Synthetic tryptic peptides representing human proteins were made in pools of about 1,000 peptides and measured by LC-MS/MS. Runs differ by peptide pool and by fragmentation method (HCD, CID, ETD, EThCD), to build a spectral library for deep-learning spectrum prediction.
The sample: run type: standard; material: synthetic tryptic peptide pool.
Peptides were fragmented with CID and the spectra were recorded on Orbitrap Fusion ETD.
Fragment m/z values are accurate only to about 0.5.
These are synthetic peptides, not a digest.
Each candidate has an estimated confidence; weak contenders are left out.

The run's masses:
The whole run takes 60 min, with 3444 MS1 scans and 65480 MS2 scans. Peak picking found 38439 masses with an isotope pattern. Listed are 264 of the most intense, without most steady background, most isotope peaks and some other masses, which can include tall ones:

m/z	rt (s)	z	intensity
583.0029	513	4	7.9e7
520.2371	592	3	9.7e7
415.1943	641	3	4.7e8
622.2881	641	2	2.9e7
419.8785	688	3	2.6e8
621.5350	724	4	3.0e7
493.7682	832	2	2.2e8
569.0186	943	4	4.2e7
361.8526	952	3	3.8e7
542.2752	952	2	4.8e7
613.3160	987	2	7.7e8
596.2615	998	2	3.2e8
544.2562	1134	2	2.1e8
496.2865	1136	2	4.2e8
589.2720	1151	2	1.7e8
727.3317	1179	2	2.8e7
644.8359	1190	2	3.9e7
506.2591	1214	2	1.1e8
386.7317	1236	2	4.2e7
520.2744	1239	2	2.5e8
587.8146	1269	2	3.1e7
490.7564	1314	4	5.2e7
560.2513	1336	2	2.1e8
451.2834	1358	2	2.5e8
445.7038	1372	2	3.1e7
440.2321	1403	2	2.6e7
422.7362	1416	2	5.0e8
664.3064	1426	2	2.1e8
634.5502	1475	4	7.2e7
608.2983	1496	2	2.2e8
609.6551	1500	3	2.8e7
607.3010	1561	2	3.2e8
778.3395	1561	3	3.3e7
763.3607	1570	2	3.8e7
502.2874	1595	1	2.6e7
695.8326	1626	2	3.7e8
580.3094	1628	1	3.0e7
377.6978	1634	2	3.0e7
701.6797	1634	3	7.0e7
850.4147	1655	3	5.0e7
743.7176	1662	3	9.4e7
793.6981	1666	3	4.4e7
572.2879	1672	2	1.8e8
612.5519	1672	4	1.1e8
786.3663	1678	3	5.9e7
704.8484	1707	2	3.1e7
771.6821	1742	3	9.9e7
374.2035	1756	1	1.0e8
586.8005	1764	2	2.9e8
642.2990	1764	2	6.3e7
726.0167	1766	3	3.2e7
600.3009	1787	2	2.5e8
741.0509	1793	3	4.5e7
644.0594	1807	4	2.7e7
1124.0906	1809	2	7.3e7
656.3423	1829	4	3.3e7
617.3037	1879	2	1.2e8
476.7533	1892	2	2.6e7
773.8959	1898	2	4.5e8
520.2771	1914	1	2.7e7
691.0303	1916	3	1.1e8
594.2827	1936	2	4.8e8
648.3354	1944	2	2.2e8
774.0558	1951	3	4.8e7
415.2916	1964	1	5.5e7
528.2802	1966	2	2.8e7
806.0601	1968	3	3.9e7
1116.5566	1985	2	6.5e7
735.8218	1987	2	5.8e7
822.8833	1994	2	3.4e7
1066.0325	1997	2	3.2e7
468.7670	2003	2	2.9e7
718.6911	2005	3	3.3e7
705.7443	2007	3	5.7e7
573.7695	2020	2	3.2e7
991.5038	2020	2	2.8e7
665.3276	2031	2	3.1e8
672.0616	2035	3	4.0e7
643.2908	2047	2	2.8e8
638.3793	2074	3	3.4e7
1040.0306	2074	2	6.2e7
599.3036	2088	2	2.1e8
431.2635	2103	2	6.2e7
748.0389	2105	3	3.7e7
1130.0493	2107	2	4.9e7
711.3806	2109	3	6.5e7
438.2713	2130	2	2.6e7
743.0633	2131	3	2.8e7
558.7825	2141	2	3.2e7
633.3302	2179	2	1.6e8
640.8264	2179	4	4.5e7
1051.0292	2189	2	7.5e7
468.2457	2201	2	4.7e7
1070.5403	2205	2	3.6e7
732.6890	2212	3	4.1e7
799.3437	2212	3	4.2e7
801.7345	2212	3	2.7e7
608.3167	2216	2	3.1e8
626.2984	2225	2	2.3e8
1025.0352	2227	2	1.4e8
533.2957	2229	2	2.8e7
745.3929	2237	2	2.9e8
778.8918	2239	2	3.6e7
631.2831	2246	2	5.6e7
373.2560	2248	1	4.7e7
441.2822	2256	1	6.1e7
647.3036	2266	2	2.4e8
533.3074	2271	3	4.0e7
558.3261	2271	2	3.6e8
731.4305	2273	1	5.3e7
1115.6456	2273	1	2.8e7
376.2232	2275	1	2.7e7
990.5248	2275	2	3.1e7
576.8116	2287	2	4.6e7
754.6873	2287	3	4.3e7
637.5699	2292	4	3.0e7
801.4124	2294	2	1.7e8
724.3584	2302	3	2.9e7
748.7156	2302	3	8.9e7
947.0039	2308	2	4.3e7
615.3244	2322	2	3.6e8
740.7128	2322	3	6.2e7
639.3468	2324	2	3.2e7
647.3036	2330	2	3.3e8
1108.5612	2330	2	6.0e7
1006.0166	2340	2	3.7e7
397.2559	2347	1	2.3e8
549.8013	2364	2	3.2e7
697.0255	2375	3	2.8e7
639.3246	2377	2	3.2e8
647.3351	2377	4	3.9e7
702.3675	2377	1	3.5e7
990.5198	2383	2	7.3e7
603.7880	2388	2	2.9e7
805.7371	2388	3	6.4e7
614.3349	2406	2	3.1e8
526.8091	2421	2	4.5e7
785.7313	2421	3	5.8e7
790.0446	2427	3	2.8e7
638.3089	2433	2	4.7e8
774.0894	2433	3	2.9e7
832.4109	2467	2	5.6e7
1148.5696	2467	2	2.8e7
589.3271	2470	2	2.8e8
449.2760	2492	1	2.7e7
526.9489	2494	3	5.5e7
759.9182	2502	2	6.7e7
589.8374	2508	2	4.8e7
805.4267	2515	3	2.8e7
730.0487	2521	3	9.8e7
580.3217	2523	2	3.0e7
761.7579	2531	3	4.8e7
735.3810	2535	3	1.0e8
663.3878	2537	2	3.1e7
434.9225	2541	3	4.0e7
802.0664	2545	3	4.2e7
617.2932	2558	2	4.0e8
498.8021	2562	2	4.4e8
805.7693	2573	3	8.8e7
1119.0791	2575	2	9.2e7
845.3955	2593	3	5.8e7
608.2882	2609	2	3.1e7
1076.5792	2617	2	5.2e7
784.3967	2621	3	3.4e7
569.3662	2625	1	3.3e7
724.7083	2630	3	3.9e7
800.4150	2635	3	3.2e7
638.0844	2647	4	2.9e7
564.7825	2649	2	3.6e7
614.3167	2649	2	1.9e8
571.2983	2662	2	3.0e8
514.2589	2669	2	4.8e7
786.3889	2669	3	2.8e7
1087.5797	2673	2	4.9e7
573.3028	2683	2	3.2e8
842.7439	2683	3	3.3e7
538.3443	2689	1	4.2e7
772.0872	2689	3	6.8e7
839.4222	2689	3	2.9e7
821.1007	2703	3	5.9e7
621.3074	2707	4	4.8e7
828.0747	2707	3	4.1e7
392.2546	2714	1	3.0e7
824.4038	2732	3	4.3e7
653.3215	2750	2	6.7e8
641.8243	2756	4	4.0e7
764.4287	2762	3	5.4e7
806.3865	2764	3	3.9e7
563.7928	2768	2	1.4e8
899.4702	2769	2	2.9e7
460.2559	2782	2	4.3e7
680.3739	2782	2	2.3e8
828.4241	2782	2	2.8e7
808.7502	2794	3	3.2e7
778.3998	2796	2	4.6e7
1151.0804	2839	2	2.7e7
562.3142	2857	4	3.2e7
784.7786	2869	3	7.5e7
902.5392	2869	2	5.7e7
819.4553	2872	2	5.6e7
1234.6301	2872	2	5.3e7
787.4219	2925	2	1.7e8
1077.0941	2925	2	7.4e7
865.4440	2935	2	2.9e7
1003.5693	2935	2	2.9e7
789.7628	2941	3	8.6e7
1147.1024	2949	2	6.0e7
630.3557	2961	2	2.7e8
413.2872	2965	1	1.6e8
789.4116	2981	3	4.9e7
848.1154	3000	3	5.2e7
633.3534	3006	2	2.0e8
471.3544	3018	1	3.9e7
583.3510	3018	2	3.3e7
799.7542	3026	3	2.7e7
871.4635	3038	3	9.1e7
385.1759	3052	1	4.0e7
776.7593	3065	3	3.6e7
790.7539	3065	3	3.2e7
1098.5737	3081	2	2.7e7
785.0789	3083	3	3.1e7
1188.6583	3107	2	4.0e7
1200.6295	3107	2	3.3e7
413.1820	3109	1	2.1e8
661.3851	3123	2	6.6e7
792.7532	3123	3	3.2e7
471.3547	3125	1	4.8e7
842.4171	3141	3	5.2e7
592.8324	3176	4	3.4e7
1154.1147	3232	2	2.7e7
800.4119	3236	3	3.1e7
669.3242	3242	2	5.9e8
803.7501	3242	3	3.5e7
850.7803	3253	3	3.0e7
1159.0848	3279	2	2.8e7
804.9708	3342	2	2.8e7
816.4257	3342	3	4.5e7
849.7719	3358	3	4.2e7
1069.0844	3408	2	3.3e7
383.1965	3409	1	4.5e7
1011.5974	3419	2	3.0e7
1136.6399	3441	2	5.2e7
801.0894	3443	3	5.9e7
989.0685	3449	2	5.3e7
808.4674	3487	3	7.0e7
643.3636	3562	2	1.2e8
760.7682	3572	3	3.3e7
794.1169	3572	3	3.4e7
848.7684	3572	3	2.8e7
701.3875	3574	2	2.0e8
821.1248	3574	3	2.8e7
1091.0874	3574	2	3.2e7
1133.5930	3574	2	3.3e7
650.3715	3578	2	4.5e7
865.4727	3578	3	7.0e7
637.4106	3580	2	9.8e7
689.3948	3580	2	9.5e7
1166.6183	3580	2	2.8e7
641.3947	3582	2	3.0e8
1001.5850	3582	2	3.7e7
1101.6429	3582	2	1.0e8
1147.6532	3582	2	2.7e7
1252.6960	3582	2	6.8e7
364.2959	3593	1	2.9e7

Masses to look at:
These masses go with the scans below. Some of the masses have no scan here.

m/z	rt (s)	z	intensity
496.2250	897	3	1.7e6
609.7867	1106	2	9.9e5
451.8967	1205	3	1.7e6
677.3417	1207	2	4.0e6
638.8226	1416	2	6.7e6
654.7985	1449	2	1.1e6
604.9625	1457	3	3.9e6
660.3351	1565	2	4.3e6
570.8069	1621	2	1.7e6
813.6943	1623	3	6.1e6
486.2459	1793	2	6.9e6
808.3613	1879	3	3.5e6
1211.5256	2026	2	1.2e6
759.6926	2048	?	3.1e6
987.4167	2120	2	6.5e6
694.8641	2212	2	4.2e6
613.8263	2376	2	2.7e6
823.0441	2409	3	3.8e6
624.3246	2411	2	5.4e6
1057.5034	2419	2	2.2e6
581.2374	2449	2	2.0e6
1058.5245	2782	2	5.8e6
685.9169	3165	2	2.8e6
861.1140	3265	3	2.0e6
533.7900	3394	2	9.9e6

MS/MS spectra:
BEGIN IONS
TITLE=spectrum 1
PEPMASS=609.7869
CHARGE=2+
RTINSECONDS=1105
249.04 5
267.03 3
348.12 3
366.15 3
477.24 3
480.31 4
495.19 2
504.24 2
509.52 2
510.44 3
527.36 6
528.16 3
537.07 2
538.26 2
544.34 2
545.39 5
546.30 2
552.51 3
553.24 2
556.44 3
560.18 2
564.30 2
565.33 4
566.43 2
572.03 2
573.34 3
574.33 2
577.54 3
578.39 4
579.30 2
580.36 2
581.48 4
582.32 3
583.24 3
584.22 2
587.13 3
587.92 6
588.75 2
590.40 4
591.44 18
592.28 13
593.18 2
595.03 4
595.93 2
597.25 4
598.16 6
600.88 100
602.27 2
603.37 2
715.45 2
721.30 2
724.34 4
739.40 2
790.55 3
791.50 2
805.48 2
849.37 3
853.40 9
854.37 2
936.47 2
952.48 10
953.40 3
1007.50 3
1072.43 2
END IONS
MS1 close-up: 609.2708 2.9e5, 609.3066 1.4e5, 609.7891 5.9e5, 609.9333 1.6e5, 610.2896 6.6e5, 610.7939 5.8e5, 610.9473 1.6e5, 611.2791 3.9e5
Marked peaks: y4 (480.31) | y6 (724.34) | y7 (853.40) | y8 (952.48) | b2 (267.03) | b3 (366.15) | b4 (495.19) | b9 (1072.43) | b2-H2O (249.04) | b3-H2O (348.12) | b4-H2O (477.24) | b6-H2O (721.30) | p-H2O²⁺ (600.88) | y7 13C (854.37) | y8 13C (953.40)
Ranking:
1. EHVEEDGYIK - 0.99

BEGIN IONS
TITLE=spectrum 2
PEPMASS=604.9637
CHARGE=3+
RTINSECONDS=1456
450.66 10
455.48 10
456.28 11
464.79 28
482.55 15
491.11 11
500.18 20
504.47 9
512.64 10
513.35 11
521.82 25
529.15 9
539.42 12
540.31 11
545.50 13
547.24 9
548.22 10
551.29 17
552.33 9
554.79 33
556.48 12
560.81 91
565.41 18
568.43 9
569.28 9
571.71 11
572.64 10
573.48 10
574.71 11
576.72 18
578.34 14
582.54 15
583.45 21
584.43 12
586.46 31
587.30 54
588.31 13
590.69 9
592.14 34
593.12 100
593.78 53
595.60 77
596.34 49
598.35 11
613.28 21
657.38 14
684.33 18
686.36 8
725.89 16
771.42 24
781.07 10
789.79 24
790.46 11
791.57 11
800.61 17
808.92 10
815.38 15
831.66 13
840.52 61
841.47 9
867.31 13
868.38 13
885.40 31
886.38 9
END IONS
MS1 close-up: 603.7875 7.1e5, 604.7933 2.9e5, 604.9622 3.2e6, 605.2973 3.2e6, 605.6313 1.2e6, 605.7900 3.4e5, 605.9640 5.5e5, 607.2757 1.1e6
Marked peaks: y4 (500.18) | y5 (613.28) | y6 (684.33) | y7 (771.42) | y8 (885.40) | y14²⁺ (800.61) | b6 (686.36) | b7 (815.38) | b8²⁺ (464.79) | b9²⁺ (521.82) | b10²⁺ (565.41) | b12²⁺ (657.38) | b13²⁺ (725.89) | b15²⁺ (840.52) | b15³⁺ (560.81) | y8 13C (886.38)
Ranking:
1. VNKDTQELNSALHQTD - 0.99

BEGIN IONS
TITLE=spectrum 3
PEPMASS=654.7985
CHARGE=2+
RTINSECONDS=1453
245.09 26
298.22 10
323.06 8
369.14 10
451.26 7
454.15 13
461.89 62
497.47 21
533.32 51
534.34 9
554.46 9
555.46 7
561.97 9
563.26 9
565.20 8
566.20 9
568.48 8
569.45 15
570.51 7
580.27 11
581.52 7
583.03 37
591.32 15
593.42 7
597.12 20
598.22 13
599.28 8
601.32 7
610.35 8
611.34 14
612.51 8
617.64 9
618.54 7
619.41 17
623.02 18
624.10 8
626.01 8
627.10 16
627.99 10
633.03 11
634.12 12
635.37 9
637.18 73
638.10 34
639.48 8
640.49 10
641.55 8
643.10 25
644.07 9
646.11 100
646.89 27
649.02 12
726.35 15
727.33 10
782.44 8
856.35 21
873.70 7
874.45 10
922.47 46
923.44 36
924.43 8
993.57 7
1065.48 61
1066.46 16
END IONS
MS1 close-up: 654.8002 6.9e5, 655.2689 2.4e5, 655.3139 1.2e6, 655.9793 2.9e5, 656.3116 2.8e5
Marked peaks: y3 (451.26) | y5 (726.35) | y7 (922.47) | y7²⁺ (461.89) | y8 (993.57) | y8²⁺ (497.47) | y9²⁺ (561.97) | b6 (583.03) | y4-H2O (580.27) | b3-H2O (298.22) | b4-H2O (369.14) | b6-H2O (565.20) | p-H2O²⁺ (646.11)
Ranking:
1. EGEAPVQM(ox)EFR - 0.99

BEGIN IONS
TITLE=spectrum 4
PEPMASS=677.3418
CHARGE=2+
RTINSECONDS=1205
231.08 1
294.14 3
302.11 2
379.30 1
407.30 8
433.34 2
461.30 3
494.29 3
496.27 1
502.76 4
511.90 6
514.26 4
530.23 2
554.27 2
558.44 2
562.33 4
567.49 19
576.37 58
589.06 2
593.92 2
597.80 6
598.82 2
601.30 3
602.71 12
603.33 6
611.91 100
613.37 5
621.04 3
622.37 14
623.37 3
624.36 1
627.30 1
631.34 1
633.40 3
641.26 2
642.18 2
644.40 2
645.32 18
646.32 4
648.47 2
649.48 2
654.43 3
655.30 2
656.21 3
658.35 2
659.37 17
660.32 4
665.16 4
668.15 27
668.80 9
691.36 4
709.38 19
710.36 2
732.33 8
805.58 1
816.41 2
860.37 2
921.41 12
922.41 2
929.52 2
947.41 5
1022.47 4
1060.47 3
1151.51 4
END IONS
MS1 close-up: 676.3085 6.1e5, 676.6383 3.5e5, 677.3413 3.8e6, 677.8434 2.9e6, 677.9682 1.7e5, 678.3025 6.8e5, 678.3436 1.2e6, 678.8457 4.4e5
Marked peaks: y4 (433.34) | y6 (645.32) | y7 (732.33) | y9 (947.41) | y10 (1060.47) | b2 (294.14) | b3 (407.30) | b4 (494.29) | b5 (622.37) | b6 (709.38) | b8 (921.41) | b9 (1022.47) | b10 (1151.51) | b10²⁺ (576.37) | b11²⁺ (611.91) | y6-H2O (627.30) | b6-H2O (691.36) | b10-H2O²⁺ (567.49) | p-H2O²⁺ (668.15) | b5 13C (623.37) | y6 13C (646.32) | b6 13C (710.36) | b8 13C (922.41)
Ranking:
1. RHLSQSPDTEAL - 0.99

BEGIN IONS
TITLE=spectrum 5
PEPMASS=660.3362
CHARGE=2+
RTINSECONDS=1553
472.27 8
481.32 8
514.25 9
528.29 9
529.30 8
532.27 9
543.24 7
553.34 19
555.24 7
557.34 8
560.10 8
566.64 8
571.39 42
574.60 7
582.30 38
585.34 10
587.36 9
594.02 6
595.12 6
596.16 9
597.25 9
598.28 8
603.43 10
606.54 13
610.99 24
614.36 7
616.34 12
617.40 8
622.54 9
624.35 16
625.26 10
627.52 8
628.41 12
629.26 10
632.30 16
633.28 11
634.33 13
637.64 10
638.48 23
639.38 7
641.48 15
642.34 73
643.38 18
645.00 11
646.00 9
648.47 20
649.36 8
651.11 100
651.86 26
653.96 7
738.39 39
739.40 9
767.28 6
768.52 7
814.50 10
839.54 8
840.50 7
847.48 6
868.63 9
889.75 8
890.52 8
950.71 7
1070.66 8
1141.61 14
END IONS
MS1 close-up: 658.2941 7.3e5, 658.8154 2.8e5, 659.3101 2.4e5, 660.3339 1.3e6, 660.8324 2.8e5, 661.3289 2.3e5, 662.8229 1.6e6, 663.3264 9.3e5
Marked peaks: y4 (481.32) | b8 (839.54) | b10 (1070.66) | b11 (1141.61) | b11²⁺ (571.39) | b5 or y5 (582.30) | y7 or b7 (738.39) | p-H2O²⁺ (651.11)
Ranking:
1. QVRVVGVTC(cam)AAC(cam) - 0.90

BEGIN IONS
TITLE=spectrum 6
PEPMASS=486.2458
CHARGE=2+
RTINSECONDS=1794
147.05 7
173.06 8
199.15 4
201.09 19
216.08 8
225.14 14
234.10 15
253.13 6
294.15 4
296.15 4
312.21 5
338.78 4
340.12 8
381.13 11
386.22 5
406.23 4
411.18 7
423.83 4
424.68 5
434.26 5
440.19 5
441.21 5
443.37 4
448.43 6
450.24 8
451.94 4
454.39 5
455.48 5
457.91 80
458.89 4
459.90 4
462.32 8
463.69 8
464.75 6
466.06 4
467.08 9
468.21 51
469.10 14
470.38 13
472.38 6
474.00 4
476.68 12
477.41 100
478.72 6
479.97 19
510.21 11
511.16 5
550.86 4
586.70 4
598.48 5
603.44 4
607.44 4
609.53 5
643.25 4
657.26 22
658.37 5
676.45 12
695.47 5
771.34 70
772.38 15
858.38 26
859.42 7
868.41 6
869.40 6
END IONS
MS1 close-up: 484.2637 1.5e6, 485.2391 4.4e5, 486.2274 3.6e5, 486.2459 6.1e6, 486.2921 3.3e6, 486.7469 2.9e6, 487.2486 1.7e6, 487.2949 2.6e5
Marked peaks: y1 (147.05) | y2 (294.15) | y3 (381.13) | y4 (510.21) | y5 (657.26) | y6 (771.34) | y7 (858.38) | b2 (201.09) | b4 (462.32) | a2 (173.06) | a4 (434.26) | p-H2O²⁺ (477.41) | y4 13C (511.16) | y5 13C (658.37) | y6 13C (772.38) | y7 13C (859.42)
Ranking:
1. LSNFESFK - 0.99

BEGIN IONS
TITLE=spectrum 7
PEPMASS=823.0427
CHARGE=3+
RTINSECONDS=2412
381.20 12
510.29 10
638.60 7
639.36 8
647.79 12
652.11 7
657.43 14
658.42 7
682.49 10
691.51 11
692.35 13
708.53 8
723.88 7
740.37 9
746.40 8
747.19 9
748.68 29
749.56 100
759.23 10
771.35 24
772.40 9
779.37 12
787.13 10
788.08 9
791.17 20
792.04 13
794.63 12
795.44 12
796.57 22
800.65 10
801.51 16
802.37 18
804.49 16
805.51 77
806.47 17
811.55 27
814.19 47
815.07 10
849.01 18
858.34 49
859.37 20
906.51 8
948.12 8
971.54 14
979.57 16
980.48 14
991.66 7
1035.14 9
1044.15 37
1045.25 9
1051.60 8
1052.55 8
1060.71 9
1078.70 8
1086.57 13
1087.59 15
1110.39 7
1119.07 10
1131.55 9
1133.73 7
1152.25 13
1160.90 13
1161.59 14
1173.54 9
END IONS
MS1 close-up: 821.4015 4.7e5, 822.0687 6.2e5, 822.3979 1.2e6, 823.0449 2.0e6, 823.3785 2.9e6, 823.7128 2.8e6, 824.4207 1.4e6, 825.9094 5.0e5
Compared with scan 6, this peptide measures about 1495.63 Da heavier. The peaks in common include that scan's y3, y4, y5, y6 and y7.
Marked peaks: y3 (381.20) | y4 (510.29) | y5 (657.43) | y6 (771.35) | y7 (858.34) | y8 (971.54) | b14²⁺ (805.51) | b17²⁺ (979.57) | b18²⁺ (1044.15) | b19²⁺ (1087.59) | y5-H2O (639.36) | b14-H2O²⁺ (796.57) | b18-H2O²⁺ (1035.14) | y5 13C (658.42) | y7 13C (859.37)
Ranking:
1. ENTGKEIEEYSDTLSNFESFK - 0.90

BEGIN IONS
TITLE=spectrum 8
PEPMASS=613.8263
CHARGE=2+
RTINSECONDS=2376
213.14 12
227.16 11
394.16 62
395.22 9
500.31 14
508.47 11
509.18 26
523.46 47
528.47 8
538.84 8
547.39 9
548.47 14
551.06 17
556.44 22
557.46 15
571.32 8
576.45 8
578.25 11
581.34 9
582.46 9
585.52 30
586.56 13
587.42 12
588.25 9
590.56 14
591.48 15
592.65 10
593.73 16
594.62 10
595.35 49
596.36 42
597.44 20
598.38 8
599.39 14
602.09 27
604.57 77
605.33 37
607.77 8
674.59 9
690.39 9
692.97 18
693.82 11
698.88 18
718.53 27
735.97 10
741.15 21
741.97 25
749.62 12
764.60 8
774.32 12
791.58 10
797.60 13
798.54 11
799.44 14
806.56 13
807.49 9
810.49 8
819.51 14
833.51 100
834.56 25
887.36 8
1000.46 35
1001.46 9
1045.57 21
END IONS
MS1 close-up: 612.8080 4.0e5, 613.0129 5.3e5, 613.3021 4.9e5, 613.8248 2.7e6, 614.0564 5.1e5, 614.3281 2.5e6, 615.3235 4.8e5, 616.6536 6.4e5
Marked peaks: y3 (394.16) | y4 (509.18) | y7 (774.32) | y8 (887.36) | y9 (1000.46) | b2 (227.16) | b7 (718.53) | b8 (833.51) | b10 (1045.57) | b10²⁺ (523.46) | p-H2O²⁺ (604.57) | y3 13C (395.22) | b8 13C (834.56) | y9 13C (1001.46)
Ranking:
1. LLLLHGADPDY - 0.99

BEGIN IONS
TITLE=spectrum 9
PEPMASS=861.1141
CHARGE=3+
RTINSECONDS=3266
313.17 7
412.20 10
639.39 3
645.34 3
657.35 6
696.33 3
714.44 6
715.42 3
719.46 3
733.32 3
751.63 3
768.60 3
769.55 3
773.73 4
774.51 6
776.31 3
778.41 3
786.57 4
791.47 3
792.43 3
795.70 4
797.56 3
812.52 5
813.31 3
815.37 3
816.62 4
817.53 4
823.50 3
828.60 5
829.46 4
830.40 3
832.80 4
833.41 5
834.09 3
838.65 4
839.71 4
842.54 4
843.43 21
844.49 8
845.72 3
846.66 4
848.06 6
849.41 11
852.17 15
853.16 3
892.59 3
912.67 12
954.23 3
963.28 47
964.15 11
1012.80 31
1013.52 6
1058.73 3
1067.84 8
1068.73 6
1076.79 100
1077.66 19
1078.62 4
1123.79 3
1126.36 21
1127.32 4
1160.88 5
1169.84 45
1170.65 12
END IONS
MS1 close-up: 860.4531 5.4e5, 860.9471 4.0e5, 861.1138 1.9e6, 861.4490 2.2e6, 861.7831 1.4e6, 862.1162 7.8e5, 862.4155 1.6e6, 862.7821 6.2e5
Marked peaks: y14²⁺ (812.52) | y15²⁺ (848.06) | y16²⁺ (912.67) | y17²⁺ (963.28) | y18²⁺ (1012.80) | y19²⁺ (1076.79) | y20²⁺ (1126.36) | y21²⁺ (1169.84) | b6 (657.35) | b4-H2O (412.20)
Ranking:
1. DQSVQVTEAIQAVLLAEVQQHM(ox)K - 0.90

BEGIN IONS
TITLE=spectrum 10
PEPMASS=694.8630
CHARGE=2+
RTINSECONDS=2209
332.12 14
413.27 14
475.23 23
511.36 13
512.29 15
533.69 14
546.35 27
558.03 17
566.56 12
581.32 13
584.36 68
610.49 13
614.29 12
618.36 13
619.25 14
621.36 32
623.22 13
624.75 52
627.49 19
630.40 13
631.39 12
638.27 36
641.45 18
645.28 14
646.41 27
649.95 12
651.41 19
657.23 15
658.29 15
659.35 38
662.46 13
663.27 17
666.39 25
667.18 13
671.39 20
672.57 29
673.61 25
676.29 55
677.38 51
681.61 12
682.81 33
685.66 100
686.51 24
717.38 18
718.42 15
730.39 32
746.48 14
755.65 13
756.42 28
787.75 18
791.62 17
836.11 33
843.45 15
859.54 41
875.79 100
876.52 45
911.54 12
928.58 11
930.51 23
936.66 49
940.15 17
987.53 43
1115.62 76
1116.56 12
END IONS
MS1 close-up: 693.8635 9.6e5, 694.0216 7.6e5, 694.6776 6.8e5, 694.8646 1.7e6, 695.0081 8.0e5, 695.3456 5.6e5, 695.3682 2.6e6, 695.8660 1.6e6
Marked peaks: y5 (475.23) | y6 (546.35) | y7 (659.35) | y8 (730.39) | y9 (859.54) | y10 (930.51) | y11 (987.53) | y13 (1115.62) | y14²⁺ (638.27) | b9 (843.45) | b6-H2O (512.29) | y7-H2O or b7-H2O (641.45) | p-H2O²⁺ (685.66) | y13 13C (1116.56)
Ranking:
1. LC(cam)GAGAEALAGALSK - 0.99

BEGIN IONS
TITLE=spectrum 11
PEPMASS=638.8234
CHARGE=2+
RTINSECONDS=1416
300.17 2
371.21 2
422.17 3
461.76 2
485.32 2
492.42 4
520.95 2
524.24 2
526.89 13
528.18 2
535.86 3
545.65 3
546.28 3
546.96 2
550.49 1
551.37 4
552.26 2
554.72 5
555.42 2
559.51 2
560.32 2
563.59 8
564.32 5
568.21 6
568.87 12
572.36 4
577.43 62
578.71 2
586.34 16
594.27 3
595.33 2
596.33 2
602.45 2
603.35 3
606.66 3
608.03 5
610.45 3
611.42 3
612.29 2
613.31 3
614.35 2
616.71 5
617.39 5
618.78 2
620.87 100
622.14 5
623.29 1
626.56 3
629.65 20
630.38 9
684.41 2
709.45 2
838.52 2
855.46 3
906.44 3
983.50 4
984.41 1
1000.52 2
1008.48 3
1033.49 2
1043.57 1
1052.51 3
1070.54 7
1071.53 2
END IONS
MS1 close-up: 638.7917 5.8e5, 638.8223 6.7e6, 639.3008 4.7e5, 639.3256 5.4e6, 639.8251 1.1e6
Marked peaks: y4 (422.17) | y5 (551.37) | y8 (906.44) | y11²⁺ (610.45) | b4 (371.21) | b6 (613.31) | b8 (855.46) | b9 (983.50) | b10 (1070.54) | b11²⁺ (586.34) | b6-NH3 (596.33) | b10-H2O (1052.51) | b10-H2O²⁺ (526.89) | b11-H2O²⁺ (577.43) | p-H2O²⁺ (629.65) | y5 13C (552.26) | b9 13C (984.41) | b10 13C (1071.53)
Ranking:
1. GEIANQLEKSTS - 0.99

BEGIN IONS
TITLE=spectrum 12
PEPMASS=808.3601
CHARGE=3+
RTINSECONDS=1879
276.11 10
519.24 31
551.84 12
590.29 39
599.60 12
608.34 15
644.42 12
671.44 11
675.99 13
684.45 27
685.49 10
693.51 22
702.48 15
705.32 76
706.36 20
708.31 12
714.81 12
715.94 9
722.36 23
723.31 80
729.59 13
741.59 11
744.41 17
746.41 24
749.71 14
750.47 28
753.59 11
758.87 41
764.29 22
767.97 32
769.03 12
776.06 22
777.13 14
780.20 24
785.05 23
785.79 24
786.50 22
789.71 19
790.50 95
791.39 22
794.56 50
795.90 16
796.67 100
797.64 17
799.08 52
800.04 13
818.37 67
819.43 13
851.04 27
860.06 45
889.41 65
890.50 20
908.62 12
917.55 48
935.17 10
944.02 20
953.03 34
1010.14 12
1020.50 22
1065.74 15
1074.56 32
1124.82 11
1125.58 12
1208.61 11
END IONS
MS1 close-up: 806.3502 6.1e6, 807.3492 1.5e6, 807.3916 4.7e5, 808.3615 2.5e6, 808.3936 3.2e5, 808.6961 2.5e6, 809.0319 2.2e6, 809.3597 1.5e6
Marked peaks: y4 (519.24) | y5 (590.29) | y6 (705.32) | y7 (818.37) | y8 (889.41) | y9 (1020.50) | y11 (1208.61) | b10²⁺ (551.84) | b11²⁺ (608.34) | b13²⁺ (702.48) | b14²⁺ (767.97) | b16²⁺ (860.06) | b17²⁺ (917.55) | b18²⁺ (953.03) | b19²⁺ (1010.14) | b13-H2O²⁺ (693.51) | b14-H2O²⁺ (758.87) | b15-H2O²⁺ (794.56) | b16-H2O²⁺ (851.04) | b17-H2O²⁺ (908.62) | b18-H2O²⁺ (944.02) | b2 or y2 (276.11) | b20²⁺ or y20²⁺ (1074.56) | y6 13C (706.36) | y7 13C (819.43) | y8 13C (890.50)
Ranking:
1. QFTGC(cam)HGNAEISTMALDANETR - 0.99

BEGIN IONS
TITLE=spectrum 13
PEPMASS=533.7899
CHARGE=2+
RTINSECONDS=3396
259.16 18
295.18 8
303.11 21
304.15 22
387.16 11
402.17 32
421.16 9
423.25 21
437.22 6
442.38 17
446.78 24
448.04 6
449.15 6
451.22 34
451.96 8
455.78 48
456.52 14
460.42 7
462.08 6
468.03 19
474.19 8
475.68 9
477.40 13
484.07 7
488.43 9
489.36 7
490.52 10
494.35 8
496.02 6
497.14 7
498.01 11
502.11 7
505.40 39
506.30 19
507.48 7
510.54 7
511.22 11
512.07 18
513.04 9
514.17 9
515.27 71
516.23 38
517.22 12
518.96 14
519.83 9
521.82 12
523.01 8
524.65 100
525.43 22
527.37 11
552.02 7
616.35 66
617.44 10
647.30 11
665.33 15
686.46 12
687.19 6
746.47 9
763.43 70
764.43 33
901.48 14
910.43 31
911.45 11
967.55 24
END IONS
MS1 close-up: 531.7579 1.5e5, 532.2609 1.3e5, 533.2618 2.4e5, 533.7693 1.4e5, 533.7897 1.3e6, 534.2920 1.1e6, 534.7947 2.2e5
Marked peaks: y2 (303.11) | y3 (402.17) | y4 (515.27) | y5 (616.35) | y6 (763.43) | y7 (910.43) | y7²⁺ (455.78) | y8 (967.55) | b3 (304.15) | b4 (451.22) | b6 (665.33) | b8 (901.48) | b6-H2O (647.30) | b7-H2O (746.47) | a4 (423.25) | p-H2O²⁺ (524.65) | y5 13C (617.44) | y7 13C (911.45)
Ranking:
1. VGFFTLVHF - 0.99

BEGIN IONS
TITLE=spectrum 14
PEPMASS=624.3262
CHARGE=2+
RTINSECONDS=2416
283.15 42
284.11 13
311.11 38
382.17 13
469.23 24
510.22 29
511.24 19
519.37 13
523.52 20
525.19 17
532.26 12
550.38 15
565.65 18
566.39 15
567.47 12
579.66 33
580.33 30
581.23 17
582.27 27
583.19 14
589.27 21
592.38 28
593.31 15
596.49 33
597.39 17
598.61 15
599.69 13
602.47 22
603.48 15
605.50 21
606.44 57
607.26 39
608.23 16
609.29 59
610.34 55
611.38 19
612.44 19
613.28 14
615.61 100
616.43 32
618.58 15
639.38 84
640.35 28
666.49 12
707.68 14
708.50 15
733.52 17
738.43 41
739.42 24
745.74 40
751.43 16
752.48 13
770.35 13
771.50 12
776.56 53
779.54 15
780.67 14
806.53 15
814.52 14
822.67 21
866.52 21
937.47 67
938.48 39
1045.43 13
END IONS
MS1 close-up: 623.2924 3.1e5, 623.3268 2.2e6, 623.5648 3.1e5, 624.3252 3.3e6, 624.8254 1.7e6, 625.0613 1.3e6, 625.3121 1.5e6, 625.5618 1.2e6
Marked peaks: y4 (469.23) | y5 (582.27) | y6 (639.38) | y7 (738.43) | y8 (866.52) | y9 (937.47) | b2 (311.11) | b3 (382.17) | b4 (510.22) | b5 (609.29) | b7 (779.54) | b9 (1045.43) | a2 (283.15) | a7 (751.43) | p-H2O²⁺ (615.61) | y5 13C (583.19) | y6 13C (640.35) | y7 13C (739.42) | y9 13C (938.48)
Ranking:
1. YFAQVGLEHLA - 0.99

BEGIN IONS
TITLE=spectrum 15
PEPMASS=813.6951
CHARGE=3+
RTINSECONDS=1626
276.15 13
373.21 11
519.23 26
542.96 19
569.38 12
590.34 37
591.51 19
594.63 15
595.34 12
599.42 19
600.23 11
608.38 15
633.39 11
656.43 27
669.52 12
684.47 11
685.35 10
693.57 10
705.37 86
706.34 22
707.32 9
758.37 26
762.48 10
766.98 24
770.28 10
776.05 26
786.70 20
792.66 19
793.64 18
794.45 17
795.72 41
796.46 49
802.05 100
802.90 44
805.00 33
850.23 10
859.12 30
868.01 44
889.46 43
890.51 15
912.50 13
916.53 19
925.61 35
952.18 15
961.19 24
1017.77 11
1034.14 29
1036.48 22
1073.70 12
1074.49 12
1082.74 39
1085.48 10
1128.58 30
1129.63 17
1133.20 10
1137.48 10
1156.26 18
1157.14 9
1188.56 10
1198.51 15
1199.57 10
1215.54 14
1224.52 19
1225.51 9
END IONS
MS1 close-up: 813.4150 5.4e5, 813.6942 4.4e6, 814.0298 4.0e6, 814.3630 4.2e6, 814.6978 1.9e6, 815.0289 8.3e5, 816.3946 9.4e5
Relative to scan 12, the neutral mass is about 16.01 Da heavier. Shared peaks include scan 12's b11²⁺, y4, y5, y6 and y8. Shifted by that mass, divided by the ion's charge: scan 12's b14²⁺ to 776.05, b16²⁺ to 868.01, b17²⁺ to 925.61, b18²⁺ to 961.19, y9 to 1036.48.
Marked peaks: y4 (519.23) | y5 (590.34) | y6 (705.37) | y8 (889.46) | y9 (1036.48) | y10 (1137.48) | y10²⁺ (569.38) | y11 (1224.52) | y21²⁺ (1156.26) | b11 (1215.54) | b11²⁺ (608.38) | b14²⁺ (776.05) | b16²⁺ (868.01) | b17²⁺ (925.61) | b18²⁺ (961.19) | b21²⁺ (1133.20) | b7-H2O (770.28) | b11-H2O²⁺ (599.42) | b14-H2O²⁺ (766.98) | b17-H2O²⁺ (916.53) | y2 or b2 (276.15) | y12²⁺ or y18³⁺ (669.52) | b20-H2O²⁺ or y20-H2O²⁺ (1073.70) | y20²⁺ or b20²⁺ (1082.74) | y5 13C (591.51) | y6 13C (706.34) | y8 13C (890.51) | y11 13C (1225.51)
Ranking:
1. QFTGC(cam)HGNAEISTM(ox)ALDANETR - 0.99

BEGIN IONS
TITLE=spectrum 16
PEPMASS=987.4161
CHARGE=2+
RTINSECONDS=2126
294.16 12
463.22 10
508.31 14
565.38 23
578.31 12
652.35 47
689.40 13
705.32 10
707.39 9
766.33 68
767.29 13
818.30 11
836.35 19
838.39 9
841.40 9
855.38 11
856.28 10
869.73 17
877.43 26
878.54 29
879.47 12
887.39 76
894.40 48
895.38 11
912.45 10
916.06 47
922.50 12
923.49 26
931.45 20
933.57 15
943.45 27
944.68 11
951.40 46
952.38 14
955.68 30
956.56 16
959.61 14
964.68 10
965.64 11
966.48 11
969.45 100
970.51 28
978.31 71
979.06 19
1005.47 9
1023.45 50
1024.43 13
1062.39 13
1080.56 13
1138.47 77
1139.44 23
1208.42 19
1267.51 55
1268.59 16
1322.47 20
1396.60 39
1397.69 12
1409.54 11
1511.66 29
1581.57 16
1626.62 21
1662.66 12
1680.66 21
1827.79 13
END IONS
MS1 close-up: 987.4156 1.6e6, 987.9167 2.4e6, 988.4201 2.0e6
Marked peaks: y2 (294.16) | y4 (508.31) | y5 (565.38) | y6 (652.35) | y7 (766.33) | y8 (894.40) | y9 (1023.45) | y10 (1138.47) | y11 (1267.51) | y12 (1396.60) | y13 (1511.66) | y14 (1626.62) | y15²⁺ (887.39) | b4 (463.22) | b5 (578.31) | b6 (707.39) | b7 (836.35) | b8 (951.40) | b10 (1208.42) | b11 (1322.47) | b12 (1409.54) | b14 (1581.57) | b15 (1680.66) | b16 (1827.79) | y8-NH3 (877.43) | y9-H2O (1005.47) | b6-H2O (689.40) | b7-H2O (818.30) | b9-H2O (1062.39) | b15-H2O (1662.66) | p-H2O²⁺ (978.31) | y7 13C (767.29) | y8 13C (895.38) | b8 13C (952.38) | y9 13C (1024.43) | y10 13C (1139.44) | y11 13C (1268.59) | y12 13C (1397.69)
Ranking:
1. ISFDDEEDEQNSGDVFK - 0.99

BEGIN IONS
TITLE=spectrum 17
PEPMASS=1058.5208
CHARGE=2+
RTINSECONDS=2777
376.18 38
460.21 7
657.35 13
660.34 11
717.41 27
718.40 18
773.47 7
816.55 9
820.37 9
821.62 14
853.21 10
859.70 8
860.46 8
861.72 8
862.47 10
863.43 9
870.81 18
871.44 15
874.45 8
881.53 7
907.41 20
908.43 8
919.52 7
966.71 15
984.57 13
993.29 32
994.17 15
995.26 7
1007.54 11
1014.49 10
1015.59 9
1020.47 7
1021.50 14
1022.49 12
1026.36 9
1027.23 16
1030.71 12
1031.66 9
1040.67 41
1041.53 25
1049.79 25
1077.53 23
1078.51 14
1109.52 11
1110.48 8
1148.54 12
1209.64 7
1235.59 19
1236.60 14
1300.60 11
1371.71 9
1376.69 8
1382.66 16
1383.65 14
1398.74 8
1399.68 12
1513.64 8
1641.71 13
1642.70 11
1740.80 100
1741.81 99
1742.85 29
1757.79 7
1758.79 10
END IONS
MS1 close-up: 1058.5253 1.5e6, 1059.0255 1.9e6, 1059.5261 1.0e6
Marked peaks: y3 (376.18) | y7 (853.21) | y9 (1007.54) | y12 (1300.60) | y13 (1371.71) | y19²⁺ (966.71) | b9 (816.55) | b12 (1109.52) | b16 (1513.64) | b17 (1641.71) | b17²⁺ (821.62) | b18 (1740.80) | b19²⁺ (919.52) | a8 (717.41) | a14 (1235.59) | b20²⁺ or y20-H2O²⁺ (993.29) | p-H2O²⁺ (1049.79) | b12 13C (1110.48) | b17 13C (1642.70) | b18 13C (1741.81)
Ranking:
1. LAEGGSTEAHVGPGSYQVPFL - 0.99

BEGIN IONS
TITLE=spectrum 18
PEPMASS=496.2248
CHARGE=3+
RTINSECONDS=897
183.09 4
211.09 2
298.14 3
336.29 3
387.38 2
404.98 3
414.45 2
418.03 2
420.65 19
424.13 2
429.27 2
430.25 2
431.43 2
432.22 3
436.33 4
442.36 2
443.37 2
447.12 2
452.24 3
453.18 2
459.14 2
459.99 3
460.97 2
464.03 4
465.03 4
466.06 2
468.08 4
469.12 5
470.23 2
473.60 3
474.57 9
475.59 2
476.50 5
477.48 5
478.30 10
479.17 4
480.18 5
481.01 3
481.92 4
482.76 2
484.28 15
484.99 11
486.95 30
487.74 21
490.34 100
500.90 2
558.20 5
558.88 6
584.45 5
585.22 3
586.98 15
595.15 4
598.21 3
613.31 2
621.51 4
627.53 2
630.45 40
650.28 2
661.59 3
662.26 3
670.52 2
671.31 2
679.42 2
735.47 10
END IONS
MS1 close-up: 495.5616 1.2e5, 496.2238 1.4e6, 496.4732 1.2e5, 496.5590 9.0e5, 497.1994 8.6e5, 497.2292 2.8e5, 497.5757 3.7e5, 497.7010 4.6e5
Marked peaks: y10²⁺ (586.98) | y11²⁺ (630.45) | y11³⁺ (420.65) | b5 (486.95) | p-H2O³⁺ (490.34)
Ranking:
1. QVSGDEAENC(cam)IHK - 0.99

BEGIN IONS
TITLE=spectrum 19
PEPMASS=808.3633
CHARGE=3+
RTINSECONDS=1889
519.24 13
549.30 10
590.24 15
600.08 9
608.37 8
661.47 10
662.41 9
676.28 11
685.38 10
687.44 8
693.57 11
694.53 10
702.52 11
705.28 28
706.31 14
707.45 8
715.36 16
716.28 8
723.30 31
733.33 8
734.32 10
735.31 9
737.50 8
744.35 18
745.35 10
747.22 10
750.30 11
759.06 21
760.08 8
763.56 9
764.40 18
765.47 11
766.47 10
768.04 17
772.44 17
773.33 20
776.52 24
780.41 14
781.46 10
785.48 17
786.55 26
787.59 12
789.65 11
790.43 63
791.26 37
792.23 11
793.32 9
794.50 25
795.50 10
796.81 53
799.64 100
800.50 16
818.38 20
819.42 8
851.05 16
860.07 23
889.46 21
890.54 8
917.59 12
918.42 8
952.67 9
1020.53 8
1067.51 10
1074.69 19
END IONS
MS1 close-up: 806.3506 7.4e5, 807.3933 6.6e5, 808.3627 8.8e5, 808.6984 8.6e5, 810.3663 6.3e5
Same precursor as scan 12 and at about the same time. Shared peaks include scan 12's b14²⁺, b16²⁺, b17²⁺, y4, y5, y6, y8 and y9.
Marked peaks: y4 (519.24) | y5 (590.24) | y6 (705.28) | y8 (889.46) | y9 (1020.53) | y12²⁺ (661.47) | b11²⁺ (608.37) | b13²⁺ (702.52) | b14²⁺ (768.04) | b16²⁺ (860.07) | b17²⁺ (917.59) | y6-H2O (687.44) | y7 or y15²⁺ (818.38) | y20²⁺ or b20²⁺ (1074.69) | y6 13C (706.31) | y8 13C (890.54)
Ranking:
1. QFTGC(cam)HGNAEISTMALDANETR - 0.90

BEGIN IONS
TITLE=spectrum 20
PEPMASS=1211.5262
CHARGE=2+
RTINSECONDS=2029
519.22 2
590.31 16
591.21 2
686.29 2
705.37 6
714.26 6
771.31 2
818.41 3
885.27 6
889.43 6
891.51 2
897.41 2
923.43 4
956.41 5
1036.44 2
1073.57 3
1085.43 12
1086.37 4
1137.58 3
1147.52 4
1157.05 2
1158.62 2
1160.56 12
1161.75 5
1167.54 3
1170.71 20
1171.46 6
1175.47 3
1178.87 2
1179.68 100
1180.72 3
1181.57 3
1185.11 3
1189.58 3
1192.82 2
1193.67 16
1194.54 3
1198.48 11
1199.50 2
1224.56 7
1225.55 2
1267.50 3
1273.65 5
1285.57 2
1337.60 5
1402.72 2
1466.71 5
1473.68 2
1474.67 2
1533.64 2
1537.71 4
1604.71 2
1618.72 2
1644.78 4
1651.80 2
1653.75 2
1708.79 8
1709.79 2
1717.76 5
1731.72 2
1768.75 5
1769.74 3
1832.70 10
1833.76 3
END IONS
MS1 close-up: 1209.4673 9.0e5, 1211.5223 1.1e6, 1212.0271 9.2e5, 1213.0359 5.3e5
Compared with scan 15, the neutral mass is about 17.03 Da lighter. Recurring here: that scan's y4, y5, y6, y8, y9, y10 and y11. Moved by the same mass: that scan's b11 to 1198.48.
Marked peaks: y4 (519.22) | y5 (590.31) | y6 (705.37) | y7 (818.41) | y8 (889.43) | y9 (1036.44) | y10 (1137.58) | y11 (1224.56) | y12 (1337.60) | y13 (1466.71) | y14 (1537.71) | y15 (1651.80) | y16 (1708.79) | y17²⁺ (923.43) | b6 (714.26) | b7 (771.31) | b8 (885.27) | b9 (956.41) | b10 (1085.43) | b11 (1198.48) | b12 (1285.57) | b14 (1533.64) | b15 (1604.71) | b16 (1717.76) | b17 (1832.70) | b12-H2O (1267.50) | a6 (686.29) | y5 13C (591.21) | b10 13C (1086.37) | b11 13C (1199.50) | y11 13C (1225.55) | y16 13C (1709.79) | b17 13C (1833.76)
Ranking:
1. (pyro)-QFTGC(cam)HGNAEISTM(ox)ALDANETR - 0.99

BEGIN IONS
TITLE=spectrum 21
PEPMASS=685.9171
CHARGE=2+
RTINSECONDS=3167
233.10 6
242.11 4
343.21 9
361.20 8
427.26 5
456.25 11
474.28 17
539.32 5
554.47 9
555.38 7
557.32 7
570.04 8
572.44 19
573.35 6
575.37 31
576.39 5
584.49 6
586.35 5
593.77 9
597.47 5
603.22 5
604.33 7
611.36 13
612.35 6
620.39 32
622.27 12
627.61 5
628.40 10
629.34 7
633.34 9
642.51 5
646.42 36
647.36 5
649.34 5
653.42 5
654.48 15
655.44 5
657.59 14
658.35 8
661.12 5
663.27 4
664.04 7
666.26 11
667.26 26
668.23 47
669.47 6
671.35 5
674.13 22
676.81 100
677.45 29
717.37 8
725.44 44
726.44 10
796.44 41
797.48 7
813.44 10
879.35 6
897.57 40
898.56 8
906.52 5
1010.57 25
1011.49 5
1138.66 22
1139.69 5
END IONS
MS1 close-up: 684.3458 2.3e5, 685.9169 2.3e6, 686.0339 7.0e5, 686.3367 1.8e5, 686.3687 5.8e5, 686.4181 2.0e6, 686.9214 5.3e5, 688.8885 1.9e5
Marked peaks: y2 (233.10) | y3 (361.20) | y4 (474.28) | y5 (575.37) | y6 (646.42) | y7 (717.37) | y11²⁺ (593.77) | b4 (427.26) | b5 (555.38) | b6 (654.48) | b7 (725.44) | b8 (796.44) | b9 (897.57) | b10 (1010.57) | b11 (1138.66) | b12²⁺ (620.39) | y3-H2O (343.21) | y4-H2O (456.25) | y5-H2O (557.32) | y6-H2O (628.40) | p-H2O²⁺ (676.81) | y5 13C (576.39) | y6 13C (647.36) | b6 13C (655.44) | b7 13C (726.44) | b8 13C (797.48) | b9 13C (898.56) | b10 13C (1011.49) | b11 13C (1139.69)
Ranking:
1. ALLEKVAATLQTL - 0.99

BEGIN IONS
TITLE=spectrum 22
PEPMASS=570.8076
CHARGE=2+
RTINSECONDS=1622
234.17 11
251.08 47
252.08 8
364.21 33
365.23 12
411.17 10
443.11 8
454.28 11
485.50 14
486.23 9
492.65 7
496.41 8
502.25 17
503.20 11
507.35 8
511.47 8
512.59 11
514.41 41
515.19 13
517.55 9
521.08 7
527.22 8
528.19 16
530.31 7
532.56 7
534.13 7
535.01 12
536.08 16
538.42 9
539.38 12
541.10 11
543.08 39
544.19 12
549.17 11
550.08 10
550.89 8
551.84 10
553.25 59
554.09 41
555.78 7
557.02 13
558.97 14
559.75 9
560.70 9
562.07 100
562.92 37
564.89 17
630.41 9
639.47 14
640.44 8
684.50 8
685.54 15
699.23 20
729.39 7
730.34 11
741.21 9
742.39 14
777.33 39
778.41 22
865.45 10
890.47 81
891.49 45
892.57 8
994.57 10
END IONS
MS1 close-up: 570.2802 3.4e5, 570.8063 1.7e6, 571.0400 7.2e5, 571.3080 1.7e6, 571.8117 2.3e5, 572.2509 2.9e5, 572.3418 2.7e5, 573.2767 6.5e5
Marked peaks: y4 (502.25) | y5 (630.41) | y6 (777.33) | y7 (890.47) | y8²⁺ (514.41) | b2 (251.08) | b3 (364.21) | b4 (511.47) | b5 (639.47) | b7 (865.45) | b8 (994.57) | p-H2O²⁺ (562.07) | y6 13C (778.41) | y7 13C (891.49)
Ranking:
1. LHIFQPEEK - 0.99

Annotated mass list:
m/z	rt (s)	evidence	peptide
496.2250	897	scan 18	QVSGDEAENC(cam)IHK
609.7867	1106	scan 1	EHVEEDGYIK
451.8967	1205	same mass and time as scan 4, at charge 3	RHLSQSPDTEAL
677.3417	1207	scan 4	RHLSQSPDTEAL
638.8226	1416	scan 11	GEIANQLEKSTS
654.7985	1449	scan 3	EGEAPVQM(ox)EFR
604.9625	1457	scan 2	VNKDTQELNSALHQTD
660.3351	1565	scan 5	QVRVVGVTC(cam)AAC(cam)
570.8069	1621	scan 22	LHIFQPEEK
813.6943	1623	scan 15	QFTGC(cam)HGNAEISTM(ox)ALDANETR
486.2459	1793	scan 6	LSNFESFK
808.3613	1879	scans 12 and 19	QFTGC(cam)HGNAEISTMALDANETR
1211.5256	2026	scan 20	(pyro)-QFTGC(cam)HGNAEISTM(ox)ALDANETR
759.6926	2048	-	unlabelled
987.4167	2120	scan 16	ISFDDEEDEQNSGDVFK
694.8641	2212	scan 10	LC(cam)GAGAEALAGALSK
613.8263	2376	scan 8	LLLLHGADPDY
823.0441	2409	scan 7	ENTGKEIEEYSDTLSNFESFK
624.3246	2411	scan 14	YFAQVGLEHLA
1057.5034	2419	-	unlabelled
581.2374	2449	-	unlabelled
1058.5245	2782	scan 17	LAEGGSTEAHVGPGSYQVPFL
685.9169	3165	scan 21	ALLEKVAATLQTL
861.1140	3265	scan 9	DQSVQVTEAIQAVLLAEVQQHM(ox)K
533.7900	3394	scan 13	VGFFTLVHF